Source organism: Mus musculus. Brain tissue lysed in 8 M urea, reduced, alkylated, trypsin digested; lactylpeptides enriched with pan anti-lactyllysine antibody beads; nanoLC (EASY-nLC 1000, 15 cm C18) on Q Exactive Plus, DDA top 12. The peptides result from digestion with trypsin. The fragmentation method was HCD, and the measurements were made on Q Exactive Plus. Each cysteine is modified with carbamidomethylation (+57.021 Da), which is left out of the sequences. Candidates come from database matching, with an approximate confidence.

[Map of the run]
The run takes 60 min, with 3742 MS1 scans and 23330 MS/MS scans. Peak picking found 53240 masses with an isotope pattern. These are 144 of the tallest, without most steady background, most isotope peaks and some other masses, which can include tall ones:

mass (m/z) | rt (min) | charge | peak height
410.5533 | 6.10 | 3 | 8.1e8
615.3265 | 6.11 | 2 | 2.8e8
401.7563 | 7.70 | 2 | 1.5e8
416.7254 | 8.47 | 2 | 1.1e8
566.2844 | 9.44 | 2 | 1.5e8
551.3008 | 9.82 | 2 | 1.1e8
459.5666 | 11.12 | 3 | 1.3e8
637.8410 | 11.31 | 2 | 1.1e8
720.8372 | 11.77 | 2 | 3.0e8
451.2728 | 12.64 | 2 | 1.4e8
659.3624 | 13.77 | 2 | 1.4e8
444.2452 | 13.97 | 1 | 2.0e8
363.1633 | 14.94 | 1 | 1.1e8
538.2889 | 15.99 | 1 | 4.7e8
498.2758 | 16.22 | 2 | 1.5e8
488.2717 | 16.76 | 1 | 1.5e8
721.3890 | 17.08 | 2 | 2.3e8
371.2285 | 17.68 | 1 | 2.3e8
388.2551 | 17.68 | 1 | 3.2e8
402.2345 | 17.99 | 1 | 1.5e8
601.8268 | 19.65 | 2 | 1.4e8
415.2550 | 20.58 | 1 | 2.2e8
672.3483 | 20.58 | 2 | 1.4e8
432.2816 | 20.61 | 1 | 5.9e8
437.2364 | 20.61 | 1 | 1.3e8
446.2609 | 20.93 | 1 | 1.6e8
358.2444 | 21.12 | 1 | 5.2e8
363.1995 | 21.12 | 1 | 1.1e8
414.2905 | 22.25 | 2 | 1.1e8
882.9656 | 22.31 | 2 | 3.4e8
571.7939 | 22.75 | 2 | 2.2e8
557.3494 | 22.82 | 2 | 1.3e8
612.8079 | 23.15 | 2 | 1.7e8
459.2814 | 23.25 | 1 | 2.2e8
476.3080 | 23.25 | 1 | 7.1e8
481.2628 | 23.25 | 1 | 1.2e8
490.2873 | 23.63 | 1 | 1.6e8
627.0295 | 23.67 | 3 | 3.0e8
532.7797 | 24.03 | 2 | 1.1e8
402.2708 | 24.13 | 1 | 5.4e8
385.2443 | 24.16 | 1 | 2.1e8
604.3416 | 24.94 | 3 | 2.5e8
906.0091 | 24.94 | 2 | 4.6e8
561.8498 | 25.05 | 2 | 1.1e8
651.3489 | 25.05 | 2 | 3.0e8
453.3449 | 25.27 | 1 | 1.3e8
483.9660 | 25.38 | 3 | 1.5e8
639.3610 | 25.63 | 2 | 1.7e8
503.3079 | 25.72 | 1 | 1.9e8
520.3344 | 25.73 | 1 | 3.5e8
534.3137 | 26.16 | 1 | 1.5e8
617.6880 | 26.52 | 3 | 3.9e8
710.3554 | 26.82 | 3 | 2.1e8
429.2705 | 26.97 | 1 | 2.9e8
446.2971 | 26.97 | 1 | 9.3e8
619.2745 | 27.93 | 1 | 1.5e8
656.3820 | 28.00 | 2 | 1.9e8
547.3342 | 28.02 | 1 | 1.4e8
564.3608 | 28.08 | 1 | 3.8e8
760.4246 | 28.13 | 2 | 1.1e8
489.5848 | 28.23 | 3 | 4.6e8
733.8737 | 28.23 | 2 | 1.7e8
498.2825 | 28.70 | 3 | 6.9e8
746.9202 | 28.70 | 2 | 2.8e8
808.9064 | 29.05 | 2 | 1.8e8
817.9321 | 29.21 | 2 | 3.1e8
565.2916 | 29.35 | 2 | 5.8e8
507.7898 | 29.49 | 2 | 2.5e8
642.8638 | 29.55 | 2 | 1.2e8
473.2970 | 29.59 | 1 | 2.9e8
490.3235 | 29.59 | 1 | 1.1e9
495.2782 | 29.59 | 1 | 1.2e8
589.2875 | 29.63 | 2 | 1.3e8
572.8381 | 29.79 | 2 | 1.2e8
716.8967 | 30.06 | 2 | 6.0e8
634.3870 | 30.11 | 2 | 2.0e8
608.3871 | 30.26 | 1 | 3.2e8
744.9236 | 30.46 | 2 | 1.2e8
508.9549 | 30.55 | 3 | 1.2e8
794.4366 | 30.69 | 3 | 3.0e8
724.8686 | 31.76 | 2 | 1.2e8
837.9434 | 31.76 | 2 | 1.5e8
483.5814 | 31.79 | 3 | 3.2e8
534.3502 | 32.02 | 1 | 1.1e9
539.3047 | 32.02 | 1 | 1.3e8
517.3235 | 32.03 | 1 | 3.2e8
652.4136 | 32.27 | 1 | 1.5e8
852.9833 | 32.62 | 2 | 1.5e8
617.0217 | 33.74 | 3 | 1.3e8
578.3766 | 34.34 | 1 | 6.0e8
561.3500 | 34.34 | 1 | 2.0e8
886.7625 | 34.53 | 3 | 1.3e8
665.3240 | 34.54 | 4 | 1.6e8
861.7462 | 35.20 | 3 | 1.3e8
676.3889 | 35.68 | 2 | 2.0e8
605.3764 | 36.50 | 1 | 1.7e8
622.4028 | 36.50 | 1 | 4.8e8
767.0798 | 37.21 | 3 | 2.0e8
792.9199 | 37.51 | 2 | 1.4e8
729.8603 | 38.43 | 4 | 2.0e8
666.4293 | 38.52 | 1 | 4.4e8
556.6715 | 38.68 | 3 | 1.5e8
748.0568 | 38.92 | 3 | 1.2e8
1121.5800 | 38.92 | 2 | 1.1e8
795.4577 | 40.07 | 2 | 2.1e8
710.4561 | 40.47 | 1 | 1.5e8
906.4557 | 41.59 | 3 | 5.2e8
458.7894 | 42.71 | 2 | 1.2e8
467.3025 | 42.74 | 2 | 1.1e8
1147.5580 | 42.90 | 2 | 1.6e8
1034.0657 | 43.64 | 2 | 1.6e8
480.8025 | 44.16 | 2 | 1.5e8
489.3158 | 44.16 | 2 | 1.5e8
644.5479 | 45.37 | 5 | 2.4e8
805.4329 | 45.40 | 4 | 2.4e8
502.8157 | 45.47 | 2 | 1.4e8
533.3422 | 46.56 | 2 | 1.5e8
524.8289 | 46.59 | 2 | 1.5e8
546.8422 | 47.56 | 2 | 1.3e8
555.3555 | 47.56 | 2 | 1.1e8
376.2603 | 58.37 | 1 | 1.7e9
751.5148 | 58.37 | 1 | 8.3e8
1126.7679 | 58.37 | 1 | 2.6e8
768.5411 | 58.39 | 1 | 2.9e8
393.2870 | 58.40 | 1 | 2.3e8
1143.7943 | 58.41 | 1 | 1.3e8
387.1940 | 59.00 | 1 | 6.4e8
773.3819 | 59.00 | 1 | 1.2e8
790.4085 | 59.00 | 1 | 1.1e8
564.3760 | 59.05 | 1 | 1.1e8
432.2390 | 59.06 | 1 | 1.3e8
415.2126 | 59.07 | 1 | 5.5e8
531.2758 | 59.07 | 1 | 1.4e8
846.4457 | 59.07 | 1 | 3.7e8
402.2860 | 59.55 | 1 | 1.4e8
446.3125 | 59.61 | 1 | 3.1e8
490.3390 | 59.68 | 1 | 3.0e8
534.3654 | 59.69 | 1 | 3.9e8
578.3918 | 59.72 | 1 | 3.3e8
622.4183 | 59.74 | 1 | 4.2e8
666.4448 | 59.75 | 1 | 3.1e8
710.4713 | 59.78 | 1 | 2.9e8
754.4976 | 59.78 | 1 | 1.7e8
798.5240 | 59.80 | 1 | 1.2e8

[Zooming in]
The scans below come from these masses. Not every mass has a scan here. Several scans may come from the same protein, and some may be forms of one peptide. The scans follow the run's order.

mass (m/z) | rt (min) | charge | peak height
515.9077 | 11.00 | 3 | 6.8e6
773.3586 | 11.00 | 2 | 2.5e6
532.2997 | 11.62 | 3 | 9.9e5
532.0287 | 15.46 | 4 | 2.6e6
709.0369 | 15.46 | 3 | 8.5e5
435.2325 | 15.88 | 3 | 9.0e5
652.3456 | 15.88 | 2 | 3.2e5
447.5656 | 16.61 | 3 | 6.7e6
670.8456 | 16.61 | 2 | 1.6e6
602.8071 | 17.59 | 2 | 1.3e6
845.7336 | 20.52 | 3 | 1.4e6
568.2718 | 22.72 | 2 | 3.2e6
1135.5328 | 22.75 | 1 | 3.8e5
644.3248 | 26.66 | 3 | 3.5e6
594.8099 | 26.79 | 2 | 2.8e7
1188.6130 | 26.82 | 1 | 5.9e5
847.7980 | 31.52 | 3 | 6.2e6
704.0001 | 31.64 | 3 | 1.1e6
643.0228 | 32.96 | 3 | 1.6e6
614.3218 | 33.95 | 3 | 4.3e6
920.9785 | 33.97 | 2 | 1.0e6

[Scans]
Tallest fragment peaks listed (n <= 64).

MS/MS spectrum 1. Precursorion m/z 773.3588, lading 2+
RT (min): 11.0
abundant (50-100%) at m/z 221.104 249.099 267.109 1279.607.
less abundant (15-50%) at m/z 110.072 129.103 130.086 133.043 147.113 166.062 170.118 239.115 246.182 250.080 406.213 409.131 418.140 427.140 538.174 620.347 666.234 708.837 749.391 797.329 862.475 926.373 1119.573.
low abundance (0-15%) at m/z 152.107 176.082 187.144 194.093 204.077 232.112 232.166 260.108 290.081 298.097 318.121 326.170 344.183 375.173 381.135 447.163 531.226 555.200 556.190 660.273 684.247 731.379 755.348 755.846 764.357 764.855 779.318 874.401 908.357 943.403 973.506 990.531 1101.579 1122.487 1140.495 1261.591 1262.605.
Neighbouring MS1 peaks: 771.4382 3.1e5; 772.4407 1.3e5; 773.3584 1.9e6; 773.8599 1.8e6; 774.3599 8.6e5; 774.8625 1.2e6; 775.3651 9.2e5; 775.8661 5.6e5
Hits: {"EHCEQLEK(+86.04)CVK": "90%"}
Protein: Cytochrome b-c1 complex subunit 6, mitochondrial (Uqcrh, P99028)
Fragment annotation:
- 267.11: b2
- 249.10: b2-H2O
- 1279.61: y9
- 406.21: y3
- 620.35: y4
- 749.39: y5
- 862.48: y6
- 409.13: b3-H2O
- 110.07: imm H
- 1119.57: y8
- 666.23: b5-H2O
- 427.14: b3
- 147.11: y1
- 708.84: y10^2
- 418.14: int(CEQ)
- 538.17: b4-H2O
- 133.04: imm C(cam)
- 926.37: b7
- 797.33: b6
- 239.12: a2
- 246.18: y2
- 130.09: y1-NH3
- 129.10: y1-H2O
- 779.32: b6-H2O
- 973.51: y7-NH3
- 232.11: int(CV-CO)
- 908.36: b7-H2O
- 990.53: y7
- 684.25: b5
- 555.20: int(HCEQ)
- 764.86: p-H2O^2 M+1
- 764.36: p-H2O^2
- 290.08: int(CE)
- 1140.50: b8
- 298.10: int(HC)
- 326.17: int(EK(+86.04)-H2O)
- 375.17: int(K(+86.04)C)
- 556.19: b4
- 1122.49: b8-H2O
- 344.18: int(EK(+86.04))
- 531.23: int(CEQL)
- 731.38: y5-H2O
- 260.11: int(CV)
- 1261.59: y9-H2O

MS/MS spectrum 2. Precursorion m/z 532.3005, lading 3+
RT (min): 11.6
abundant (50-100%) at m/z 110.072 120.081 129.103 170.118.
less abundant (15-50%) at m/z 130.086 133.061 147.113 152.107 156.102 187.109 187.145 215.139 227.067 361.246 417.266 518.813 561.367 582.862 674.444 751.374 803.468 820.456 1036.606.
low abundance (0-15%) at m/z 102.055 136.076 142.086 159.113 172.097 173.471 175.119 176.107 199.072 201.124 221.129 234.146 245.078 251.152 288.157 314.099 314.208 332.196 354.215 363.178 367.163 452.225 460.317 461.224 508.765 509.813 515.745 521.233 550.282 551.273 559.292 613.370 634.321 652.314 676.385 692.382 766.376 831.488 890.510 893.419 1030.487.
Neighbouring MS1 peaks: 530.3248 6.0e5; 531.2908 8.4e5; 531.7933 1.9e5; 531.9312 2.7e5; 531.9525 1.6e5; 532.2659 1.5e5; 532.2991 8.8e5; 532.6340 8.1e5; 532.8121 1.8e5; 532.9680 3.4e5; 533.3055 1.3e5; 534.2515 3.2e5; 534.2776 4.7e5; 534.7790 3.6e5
Hits: {"EDSVKPGAHLTVK(+86.04)K": "90%"}
Protein: Heterogeneous nuclear ribonucleoprotein A3 (Hnrnpa3, Q8BG05)
Fragment annotation:
- 129.10: y1-H2O
- 110.07: imm H
- 518.81: y9^2
- 147.11: y1
- 361.25: y2
- 130.09: y1-NH3
- 582.86: y10^2
- 561.37: y4
- 674.44: y5
- 1036.61: y9
- 227.07: b2-H2O
- 102.06: a1
- 354.22: int(KPGA)
- 245.08: b2
- 452.23: b9-H2O^2
- 461.22: b9^2
- 460.32: y3
- 766.38: b8-H2O
- 314.21: int(LTV)
- 559.29: b11-H2O^2
- 314.10: b3-H2O
- 509.81: y9-H2O^2
- 508.77: b10-H2O^2
- 363.18: int(PGAH)

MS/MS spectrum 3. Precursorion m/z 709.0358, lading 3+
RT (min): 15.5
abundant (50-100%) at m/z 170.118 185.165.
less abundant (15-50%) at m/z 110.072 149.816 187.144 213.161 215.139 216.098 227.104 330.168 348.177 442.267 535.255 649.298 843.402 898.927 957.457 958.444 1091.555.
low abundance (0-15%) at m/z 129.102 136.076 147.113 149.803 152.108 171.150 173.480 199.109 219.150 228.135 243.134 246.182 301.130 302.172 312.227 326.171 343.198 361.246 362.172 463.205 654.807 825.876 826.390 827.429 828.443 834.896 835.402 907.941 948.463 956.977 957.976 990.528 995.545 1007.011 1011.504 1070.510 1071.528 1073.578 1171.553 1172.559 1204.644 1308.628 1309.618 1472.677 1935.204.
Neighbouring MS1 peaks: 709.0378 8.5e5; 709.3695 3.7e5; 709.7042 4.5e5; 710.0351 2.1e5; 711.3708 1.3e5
Hits: {"IVVQK(+86.04)YHTINGHNCEVK": "90%"}
Protein: Heterogeneous nuclear ribonucleoprotein A3 (Hnrnpa3, Q8BG05)
Fragment annotation:
- 185.17: a2
- 213.16: b2
- 442.27: int(VQK(+86.04))
- 110.07: imm H
- 843.40: y13^2
- 898.93: y14-NH3^2
- 649.30: y5
- 535.26: y4
- 835.40: y13-NH3^2 M+1
- 246.18: y2
- 147.11: y1
- 1172.56: y10 M+1
- 1070.51: y9
- 1308.63: y11
- 834.90: y13-NH3^2
- 136.08: imm Y
- 1171.55: y10
- 956.98: y15^2
- 129.10: y1-H2O
- 948.46: y15-NH3^2
- 654.81: y11^2
- 312.23: b3

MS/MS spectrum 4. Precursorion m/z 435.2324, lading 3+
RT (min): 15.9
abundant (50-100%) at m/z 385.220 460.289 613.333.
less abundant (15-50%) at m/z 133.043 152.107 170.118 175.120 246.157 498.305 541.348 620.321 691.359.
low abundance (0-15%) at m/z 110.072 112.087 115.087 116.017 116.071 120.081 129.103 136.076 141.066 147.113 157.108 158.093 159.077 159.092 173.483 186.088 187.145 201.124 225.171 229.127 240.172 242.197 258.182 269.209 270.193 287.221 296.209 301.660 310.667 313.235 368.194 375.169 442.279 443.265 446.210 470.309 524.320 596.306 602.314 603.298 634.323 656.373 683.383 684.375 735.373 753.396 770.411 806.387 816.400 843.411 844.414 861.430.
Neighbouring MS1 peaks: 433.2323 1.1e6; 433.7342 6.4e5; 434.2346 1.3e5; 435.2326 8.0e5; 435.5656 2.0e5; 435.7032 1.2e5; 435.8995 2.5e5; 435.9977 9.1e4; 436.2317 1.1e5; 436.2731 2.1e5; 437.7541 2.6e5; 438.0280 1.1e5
Hits: {"RLDLDACK(+86.04)AR": "90%"}
Protein: Endophilin-B2 (Sh3glb2, A2AWI7)
Fragment annotation:
- 385.22: b3
- 613.33: b5
- 460.29: y3
- 620.32: y4
- 246.16: y2
- 175.12: y1
- 498.31: b4
- 691.36: y5
- 133.04: imm C(cam)
- 684.38: b6
- 368.19: b3-NH3
- 596.31: b5-NH3
- 442.28: y3-H2O
- 158.09: y1-NH3
- 270.19: b2
- 443.27: y3-NH3
- 602.31: y4-H2O
- 112.09: imm R-NH3
- 603.30: y4-NH3
- 375.17: int(CK(+86.04))
- 157.11: y1-H2O
- 806.39: y6
- 656.37: a6
- 310.67: y4^2
- 446.21: int(ACK(+86.04))
- 242.20: a2
- 470.31: a4

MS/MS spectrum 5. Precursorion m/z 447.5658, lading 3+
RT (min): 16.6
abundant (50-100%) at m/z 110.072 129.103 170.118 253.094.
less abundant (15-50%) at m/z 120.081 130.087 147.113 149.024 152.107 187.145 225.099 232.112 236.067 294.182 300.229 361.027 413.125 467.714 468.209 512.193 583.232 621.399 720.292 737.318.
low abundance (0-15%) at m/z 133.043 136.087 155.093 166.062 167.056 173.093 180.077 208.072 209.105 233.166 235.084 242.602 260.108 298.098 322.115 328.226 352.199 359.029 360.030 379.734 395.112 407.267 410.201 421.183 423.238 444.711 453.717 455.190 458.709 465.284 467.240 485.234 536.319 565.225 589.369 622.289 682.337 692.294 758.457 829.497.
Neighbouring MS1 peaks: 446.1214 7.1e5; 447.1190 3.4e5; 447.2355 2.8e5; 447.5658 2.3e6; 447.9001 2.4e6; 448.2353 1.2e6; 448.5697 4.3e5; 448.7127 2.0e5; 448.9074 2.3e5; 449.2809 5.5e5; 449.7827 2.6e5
Hits: {"DHCVAHK(+86.04)LFK": "90%"}
Protein: Cytochrome b-c1 complex subunit 6, mitochondrial (Uqcrh, P99028)
Fragment annotation:
- 110.07: imm H
- 253.09: b2
- 129.10: y1-H2O
- 120.08: imm F
- 130.09: y1-NH3
- 147.11: y1
- 413.13: b3
- 294.18: y2
- 232.11: int(CV-CO)
- 225.10: a2
- 583.23: b5
- 720.29: b6
- 621.40: y4
- 512.19: b4
- 467.71: b7^2
- 300.23: int(K(+86.04)L-CO)
- 352.20: int(HK(+86.04))
- 423.24: int(AHK(+86.04))
- 407.27: y3
- 692.29: a6
- 458.71: b7-H2O^2
- 235.08: b2-H2O
- 829.50: y6
- 758.46: y5
- 209.11: int(AH)
- 395.11: b3-H2O
- 260.11: int(CV)
- 298.10: int(HC)
- 565.23: b5-H2O
- 328.23: int(K(+86.04)L)
- 536.32: int(AHK(+86.04)L)
- 133.04: imm C(cam)
- 379.73: y5^2
- 465.28: int(HK(+86.04)L)

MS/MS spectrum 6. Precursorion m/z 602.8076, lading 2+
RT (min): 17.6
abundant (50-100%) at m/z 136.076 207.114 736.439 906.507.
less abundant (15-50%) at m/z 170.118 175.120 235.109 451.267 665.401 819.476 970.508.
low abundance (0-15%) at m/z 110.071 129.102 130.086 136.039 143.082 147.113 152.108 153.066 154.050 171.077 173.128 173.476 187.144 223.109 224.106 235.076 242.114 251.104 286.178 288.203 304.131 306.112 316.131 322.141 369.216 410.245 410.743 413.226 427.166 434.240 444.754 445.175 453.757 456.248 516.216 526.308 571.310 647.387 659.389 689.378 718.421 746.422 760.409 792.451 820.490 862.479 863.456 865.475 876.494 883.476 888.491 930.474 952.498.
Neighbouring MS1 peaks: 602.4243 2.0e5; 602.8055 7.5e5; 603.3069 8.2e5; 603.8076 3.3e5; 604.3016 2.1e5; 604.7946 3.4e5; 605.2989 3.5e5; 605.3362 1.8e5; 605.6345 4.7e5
Hits: {"AYSM(+15.99)AK(+86.04)YLR": "90%"}
Protein: Profilin-2 (Pfn2, Q9JJV2)
Fragment annotation:
- 136.08: imm Y
- 207.11: a2
- 906.51: y7-CH4SO
- 736.44: y5
- 175.12: y1
- 970.51: y7
- 451.27: y3
- 665.40: y4
- 235.11: b2
- 819.48: y6-CH4SO
- 288.20: y2
- 883.48: y6
- 235.08: int(SM(+15.99))
- 304.13: b3-H2O
- 434.24: y3-NH3
- 322.14: b3
- 286.18: int(AK(+86.04))
- 306.11: int(SM(+15.99)A)
- 223.11: int(YS-CO)
- 251.10: int(YS)
- 647.39: y4-H2O
- 952.50: y7-H2O

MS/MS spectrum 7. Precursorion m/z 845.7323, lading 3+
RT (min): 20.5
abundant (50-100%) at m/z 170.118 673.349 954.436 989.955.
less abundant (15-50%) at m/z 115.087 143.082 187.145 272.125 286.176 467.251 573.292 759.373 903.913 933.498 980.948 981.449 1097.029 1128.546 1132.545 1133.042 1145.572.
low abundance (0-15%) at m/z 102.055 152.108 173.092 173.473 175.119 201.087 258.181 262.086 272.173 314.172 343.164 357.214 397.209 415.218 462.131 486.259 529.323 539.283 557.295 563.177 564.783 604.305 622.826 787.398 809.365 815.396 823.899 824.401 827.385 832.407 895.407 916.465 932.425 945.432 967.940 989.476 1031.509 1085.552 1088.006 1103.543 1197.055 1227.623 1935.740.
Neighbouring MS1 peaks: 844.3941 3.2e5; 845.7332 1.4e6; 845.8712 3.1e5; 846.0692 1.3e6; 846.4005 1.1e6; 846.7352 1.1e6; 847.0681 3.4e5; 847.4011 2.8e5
Hits: {"AAEAK(+86.04)ATCEGDTVPDFQETRPR": "90%"}
Protein: Endophilin-B2 (Sh3glb2, A2AWI7)
Fragment annotation:
- 989.96: y17^2
- 954.44: y16^2
- 673.35: y11^2
- 143.08: b2
- 903.91: y15^2
- 272.13: b3
- 933.50: y7
- 1128.55: y9-NH3
- 573.29: y9^2
- 759.37: y13^2
- 467.25: y7^2
- 1133.04: y19^2 M+1
- 1097.03: y18^2
- 1145.57: y9
- 981.45: y17-NH3^2
- 115.09: a2
- 286.18: int(AK(+86.04))
- 1132.55: y19^2
- 980.95: y17-H2O^2
- 357.21: int(AK(+86.04)A)
- 397.21: int(EAK(+86.04)-H2O)
- 824.40: y14^2 M+1
- 272.17: y2
- 823.90: y14^2
- 415.22: int(EAK(+86.04))
- 529.32: y4
- 258.18: int(AK(+86.04)-CO)
- 343.16: b4
- 201.09: int(AE)
- 102.06: imm E
- 622.83: y10^2
- 1197.06: y20^2
- 916.47: y7-NH3
- 175.12: y1
- 557.30: b5
- 895.41: y15-NH3^2
- 539.28: b5-H2O
- 1088.01: y18-H2O^2
- 564.78: y9-NH3^2
- 486.26: int(AEAK(+86.04))
- 262.09: int(TC)
- 173.09: int(AT)
- 1227.62: y10-NH3
- 945.43: y16-H2O^2
- 462.13: int(CEGD)

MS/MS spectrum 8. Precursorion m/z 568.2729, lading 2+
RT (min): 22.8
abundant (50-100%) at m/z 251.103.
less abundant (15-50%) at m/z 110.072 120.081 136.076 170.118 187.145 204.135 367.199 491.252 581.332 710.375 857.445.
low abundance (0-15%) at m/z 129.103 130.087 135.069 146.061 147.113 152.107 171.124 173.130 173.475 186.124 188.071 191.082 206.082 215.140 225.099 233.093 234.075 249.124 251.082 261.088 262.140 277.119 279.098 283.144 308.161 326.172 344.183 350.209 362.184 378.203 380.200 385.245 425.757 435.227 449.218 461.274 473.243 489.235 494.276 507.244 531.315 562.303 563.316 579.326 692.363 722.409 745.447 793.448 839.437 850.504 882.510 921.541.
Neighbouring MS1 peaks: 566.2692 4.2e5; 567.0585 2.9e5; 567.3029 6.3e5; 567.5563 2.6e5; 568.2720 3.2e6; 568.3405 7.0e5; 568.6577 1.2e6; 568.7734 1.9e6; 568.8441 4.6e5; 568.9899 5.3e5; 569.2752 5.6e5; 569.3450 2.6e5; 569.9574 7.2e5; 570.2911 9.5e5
Hits: {"DYFEK(+86.04)YGK": "90%"}
Protein: Heterogeneous nuclear ribonucleoprotein A3 (Hnrnpa3, Q8BG05)
Fragment annotation:
- 251.10: a2
- 136.08: imm Y
- 120.08: imm F
- 367.20: y3
- 857.45: y6
- 710.38: y5
- 581.33: y4
- 491.25: int(FEK(+86.04))
- 204.14: y2
- 129.10: y1-H2O
- 147.11: y1
- 279.10: b2
- 692.36: y5-H2O
- 326.17: int(EK(+86.04)-H2O)
- 130.09: y1-NH3
- 350.21: int(K(+86.04)Y-CO)
- 344.18: int(EK(+86.04))
- 249.12: int(FE-CO)
- 473.24: int(FEK(+86.04)-H2O)
- 277.12: int(FE)
- 186.12: y2-H2O
- 378.20: int(K(+86.04)Y)
- 435.23: int(K(+86.04)YG)
- 261.09: b2-H2O
- 839.44: y6-H2O
- 507.24: int(EK(+86.04)Y)
- 489.24: int(EK(+86.04)Y-H2O)

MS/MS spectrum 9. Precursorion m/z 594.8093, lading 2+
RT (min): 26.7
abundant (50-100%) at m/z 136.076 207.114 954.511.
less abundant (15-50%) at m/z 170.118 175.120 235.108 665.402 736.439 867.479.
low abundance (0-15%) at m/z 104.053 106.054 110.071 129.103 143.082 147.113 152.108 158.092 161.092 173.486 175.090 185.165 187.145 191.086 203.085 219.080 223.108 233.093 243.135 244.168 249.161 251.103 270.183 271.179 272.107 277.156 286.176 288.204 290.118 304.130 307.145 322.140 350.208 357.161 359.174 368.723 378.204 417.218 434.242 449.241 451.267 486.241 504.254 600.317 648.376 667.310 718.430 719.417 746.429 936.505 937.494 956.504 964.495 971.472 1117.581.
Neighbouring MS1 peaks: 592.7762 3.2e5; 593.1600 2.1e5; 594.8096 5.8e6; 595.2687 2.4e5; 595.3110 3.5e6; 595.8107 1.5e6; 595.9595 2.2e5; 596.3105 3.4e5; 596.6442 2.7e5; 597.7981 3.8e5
Relative to scan 6, the neutral mass is about 16.00 Da lighter. Shared peaks include that scan's b2, b3, y1, y2, y3, y4 and y5. Moved by the same mass: scan 6's y6 to 867.48, y7 to 954.51.
Hits: {"AYSMAK(+86.04)YLR": "90%"}
Protein: Profilin-2 (Pfn2, Q9JJV2)
Fragment annotation:
- 954.51: y7
- 136.08: imm Y
- 207.11: a2
- 736.44: y5
- 867.48: y6
- 665.40: y4
- 235.11: b2
- 175.12: y1
- 451.27: y3
- 322.14: b3
- 304.13: b3-H2O
- 191.09: int(SM-CO)
- 288.20: y2
- 434.24: y6^2
- 286.18: int(AK(+86.04))
- 219.08: int(SM)
- 936.51: y7-H2O
- 1117.58: y8
- 417.22: int(MAK(+86.04))
- 104.05: imm M
- 504.25: int(SMAK(+86.04))
- 251.10: int(YS)
- 937.49: y7-NH3
- 449.24: int(AK(+86.04)Y)
- 223.11: int(YS-CO)
- 648.38: y4-NH3
- 290.12: int(SMA)
- 350.21: int(K(+86.04)Y-CO)
- 158.09: y1-NH3
- 368.72: y5^2
- 175.09: int(MA-CO)
- 249.16: int(YL-CO)
- 271.18: y2-NH3
- 272.11: int(SMA-H2O)
- 233.09: int(YS-H2O)
- 719.42: y5-NH3
- 378.20: int(K(+86.04)Y)
- 277.16: int(YL)
- 203.09: int(MA)

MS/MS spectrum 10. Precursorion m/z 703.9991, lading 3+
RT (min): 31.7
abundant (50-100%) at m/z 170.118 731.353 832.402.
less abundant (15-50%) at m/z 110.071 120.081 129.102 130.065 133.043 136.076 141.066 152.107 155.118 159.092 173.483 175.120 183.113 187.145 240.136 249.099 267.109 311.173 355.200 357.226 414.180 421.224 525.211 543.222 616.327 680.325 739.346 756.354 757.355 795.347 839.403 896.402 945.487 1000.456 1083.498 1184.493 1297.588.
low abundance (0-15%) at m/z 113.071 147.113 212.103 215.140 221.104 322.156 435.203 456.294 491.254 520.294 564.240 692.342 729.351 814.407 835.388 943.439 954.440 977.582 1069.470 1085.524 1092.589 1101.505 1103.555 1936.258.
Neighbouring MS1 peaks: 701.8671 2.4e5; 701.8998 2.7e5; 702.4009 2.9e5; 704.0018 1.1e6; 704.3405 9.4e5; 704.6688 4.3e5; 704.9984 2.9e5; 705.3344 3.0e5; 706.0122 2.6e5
Hits: {"EHFEK(+86.04)WGTLTDCVVM(+15.99)R": "90%"}
Protein: Heterogeneous nuclear ribonucleoprotein A3 (Hnrnpa3, Q8BG05)
Fragment annotation:
- 832.40: y7-CH4SO
- 731.35: y6-CH4SO
- 159.09: imm W
- 616.33: y5-CH4SO
- 757.36: b5
- 175.12: y1
- 896.40: y7
- 795.35: y6
- 267.11: b2
- 249.10: b2-H2O
- 945.49: y8-CH4SO
- 421.22: y3
- 680.33: y5
- 120.08: imm F
- 739.35: b5-H2O
- 110.07: imm H
- 1000.46: b7
- 1083.50: b8-H2O
- 543.22: b4
- 357.23: y3-CH4SO
- 414.18: b3
- 133.04: imm C(cam)
- 525.21: b4-H2O
- 520.29: y4
- 1101.51: b8
- 456.29: y4-CH4SO
- 491.25: int(FEK(+86.04))
- 322.16: y2
- 1103.56: y10-CH4SO
- 943.44: b6

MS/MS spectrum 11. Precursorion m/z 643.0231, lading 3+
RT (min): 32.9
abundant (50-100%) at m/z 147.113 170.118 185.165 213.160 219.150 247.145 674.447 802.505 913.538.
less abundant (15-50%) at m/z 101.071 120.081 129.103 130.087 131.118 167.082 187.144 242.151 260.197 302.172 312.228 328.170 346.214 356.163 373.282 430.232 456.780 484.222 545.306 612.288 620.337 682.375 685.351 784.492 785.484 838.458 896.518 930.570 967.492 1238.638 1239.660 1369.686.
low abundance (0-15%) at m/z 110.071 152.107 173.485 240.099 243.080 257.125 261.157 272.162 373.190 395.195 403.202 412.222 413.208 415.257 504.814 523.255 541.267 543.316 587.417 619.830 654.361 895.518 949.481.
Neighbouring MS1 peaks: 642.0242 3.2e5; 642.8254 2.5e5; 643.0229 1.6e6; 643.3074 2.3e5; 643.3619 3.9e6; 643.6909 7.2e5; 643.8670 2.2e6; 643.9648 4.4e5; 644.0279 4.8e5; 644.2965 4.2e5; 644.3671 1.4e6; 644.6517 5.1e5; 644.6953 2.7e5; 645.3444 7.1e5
Hits: {"VLVFVMGK(+86.04)EGVHGGGLNK": "90%"}
Protein: Profilin-2 (Pfn2, Q9JJV2)
Fragment annotation:
- 213.16: b2
- 185.17: a2
- 147.11: y1
- 120.08: imm F
- 129.10: y1-H2O
- 130.09: y1-NH3
- 545.31: y6
- 838.46: y9
- 682.38: y7
- 685.35: y13^2
- 967.49: y10
- 1238.64: y12
- 312.23: b3
- 346.21: int(VFV)
- 620.34: y12^2 M+1
- 1369.69: y13
- 403.20: int(MGK(+86.04))
- 619.83: y12^2
- 110.07: imm H
- 261.16: y2
- 949.48: y10-H2O

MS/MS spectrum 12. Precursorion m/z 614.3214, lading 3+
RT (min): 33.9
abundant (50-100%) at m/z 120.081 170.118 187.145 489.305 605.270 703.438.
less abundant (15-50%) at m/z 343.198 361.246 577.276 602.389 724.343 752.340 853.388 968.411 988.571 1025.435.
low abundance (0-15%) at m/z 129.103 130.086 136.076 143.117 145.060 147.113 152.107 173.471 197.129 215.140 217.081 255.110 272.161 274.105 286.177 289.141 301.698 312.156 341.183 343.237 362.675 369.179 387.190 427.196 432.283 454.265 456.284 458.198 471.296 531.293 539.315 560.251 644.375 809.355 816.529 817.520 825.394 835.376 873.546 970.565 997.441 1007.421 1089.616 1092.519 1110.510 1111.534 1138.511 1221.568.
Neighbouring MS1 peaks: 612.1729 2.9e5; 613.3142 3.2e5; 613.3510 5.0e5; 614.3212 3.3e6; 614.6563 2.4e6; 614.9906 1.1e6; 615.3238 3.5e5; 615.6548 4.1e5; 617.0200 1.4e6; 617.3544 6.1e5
Hits: {"DREGFFTN(+0.98)GLTLGAK(+86.04)K": "90%"}
Protein: Profilin-2 (Pfn2, Q9JJV2)
Fragment annotation:
- 489.31: y4
- 120.08: imm F
- 605.27: b5
- 703.44: y6
- 187.15: int(LT-CO)
- 752.34: b6
- 602.39: y5
- 1025.44: b9
- 361.25: y2
- 724.34: a6
- 577.28: a5
- 968.41: b8
- 343.20: int(GAK(+86.04))
- 988.57: y9
- 853.39: b7
- 432.28: y3
- 215.14: int(LT)
- 997.44: a9
- 825.39: a7
- 873.55: y8
- 147.11: y1
- 816.53: y7
- 458.20: b4
- 835.38: b7-H2O
- 129.10: y1-H2O
- 1138.51: b10
- 1007.42: b9-H2O
- 1221.57: b11-H2O
- 255.11: b2-NH3
- 387.19: int(TN(+0.98)GL)
- 272.16: int(GLT)
- 456.28: int(LGAK(+86.04))
- 130.09: y1-NH3
- 427.20: b7^2
- 197.13: int(LT-H2O)
- 1089.62: y10
- 301.70: y5^2
- 970.57: y9-H2O
- 343.24: y2-H2O
- 286.18: int(AK(+86.04))
- 217.08: int(TN(+0.98))
- 274.11: int(TN(+0.98)G)
- 471.30: y4-H2O

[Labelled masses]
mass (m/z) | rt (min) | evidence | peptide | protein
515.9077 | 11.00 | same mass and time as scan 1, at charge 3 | EHCEQLEK(+86.04)CVK | Uqcrh
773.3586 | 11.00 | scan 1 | EHCEQLEK(+86.04)CVK | Uqcrh
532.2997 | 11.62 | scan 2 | EDSVKPGAHLTVK(+86.04)K | Hnrnpa3
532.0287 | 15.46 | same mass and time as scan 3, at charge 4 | IVVQK(+86.04)YHTINGHNCEVK | Hnrnpa3
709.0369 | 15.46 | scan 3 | IVVQK(+86.04)YHTINGHNCEVK | Hnrnpa3
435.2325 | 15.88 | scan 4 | RLDLDACK(+86.04)AR | Sh3glb2
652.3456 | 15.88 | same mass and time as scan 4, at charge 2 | RLDLDACK(+86.04)AR | Sh3glb2
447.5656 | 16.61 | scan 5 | DHCVAHK(+86.04)LFK | Uqcrh
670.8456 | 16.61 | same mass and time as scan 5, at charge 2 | DHCVAHK(+86.04)LFK | Uqcrh
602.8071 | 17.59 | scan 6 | AYSM(+15.99)AK(+86.04)YLR | Pfn2
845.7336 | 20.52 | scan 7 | AAEAK(+86.04)ATCEGDTVPDFQETRPR | Sh3glb2
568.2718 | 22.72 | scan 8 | DYFEK(+86.04)YGK | Hnrnpa3
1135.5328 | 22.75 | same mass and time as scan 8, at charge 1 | DYFEK(+86.04)YGK | Hnrnpa3
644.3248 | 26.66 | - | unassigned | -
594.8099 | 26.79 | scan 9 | AYSMAK(+86.04)YLR | Pfn2
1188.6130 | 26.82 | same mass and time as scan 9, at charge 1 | AYSMAK(+86.04)YLR | Pfn2
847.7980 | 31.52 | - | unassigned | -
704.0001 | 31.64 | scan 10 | EHFEK(+86.04)WGTLTDCVVM(+15.99)R | Hnrnpa3
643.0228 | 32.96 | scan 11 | VLVFVMGK(+86.04)EGVHGGGLNK | Pfn2
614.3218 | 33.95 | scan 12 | DREGFFTN(+0.98)GLTLGAK(+86.04)K | Pfn2
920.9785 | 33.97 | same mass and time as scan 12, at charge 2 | DREGFFTN(+0.98)GLTLGAK(+86.04)K | Pfn2

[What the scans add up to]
- Scans 1 and 5: 2 peptides of Cytochrome b-c1 complex subunit 6, mitochondrial (Uqcrh, P99028). These scans cover residues 33-43 and 77-86 of its 89 residues.
- Scans 2, 3, 8 and 10: 4 peptides of Heterogeneous nuclear ribonucleoprotein A3 (Hnrnpa3, Q8BG05). These scans cover residues 53-68, 114-127, 144-151 and 183-199 of its 379 residues.
- Scans 4 and 7: 2 peptides of Endophilin-B2 (Sh3glb2, A2AWI7). These scans cover residues 166-175 and 181-202 of its 404 residues.
- Scans 6, 9, 11 and 12: 3 peptides of Profilin-2 (Pfn2, Q9JJV2). These scans cover residues 55-70, 109-126 and 128-136 of its 140 residues.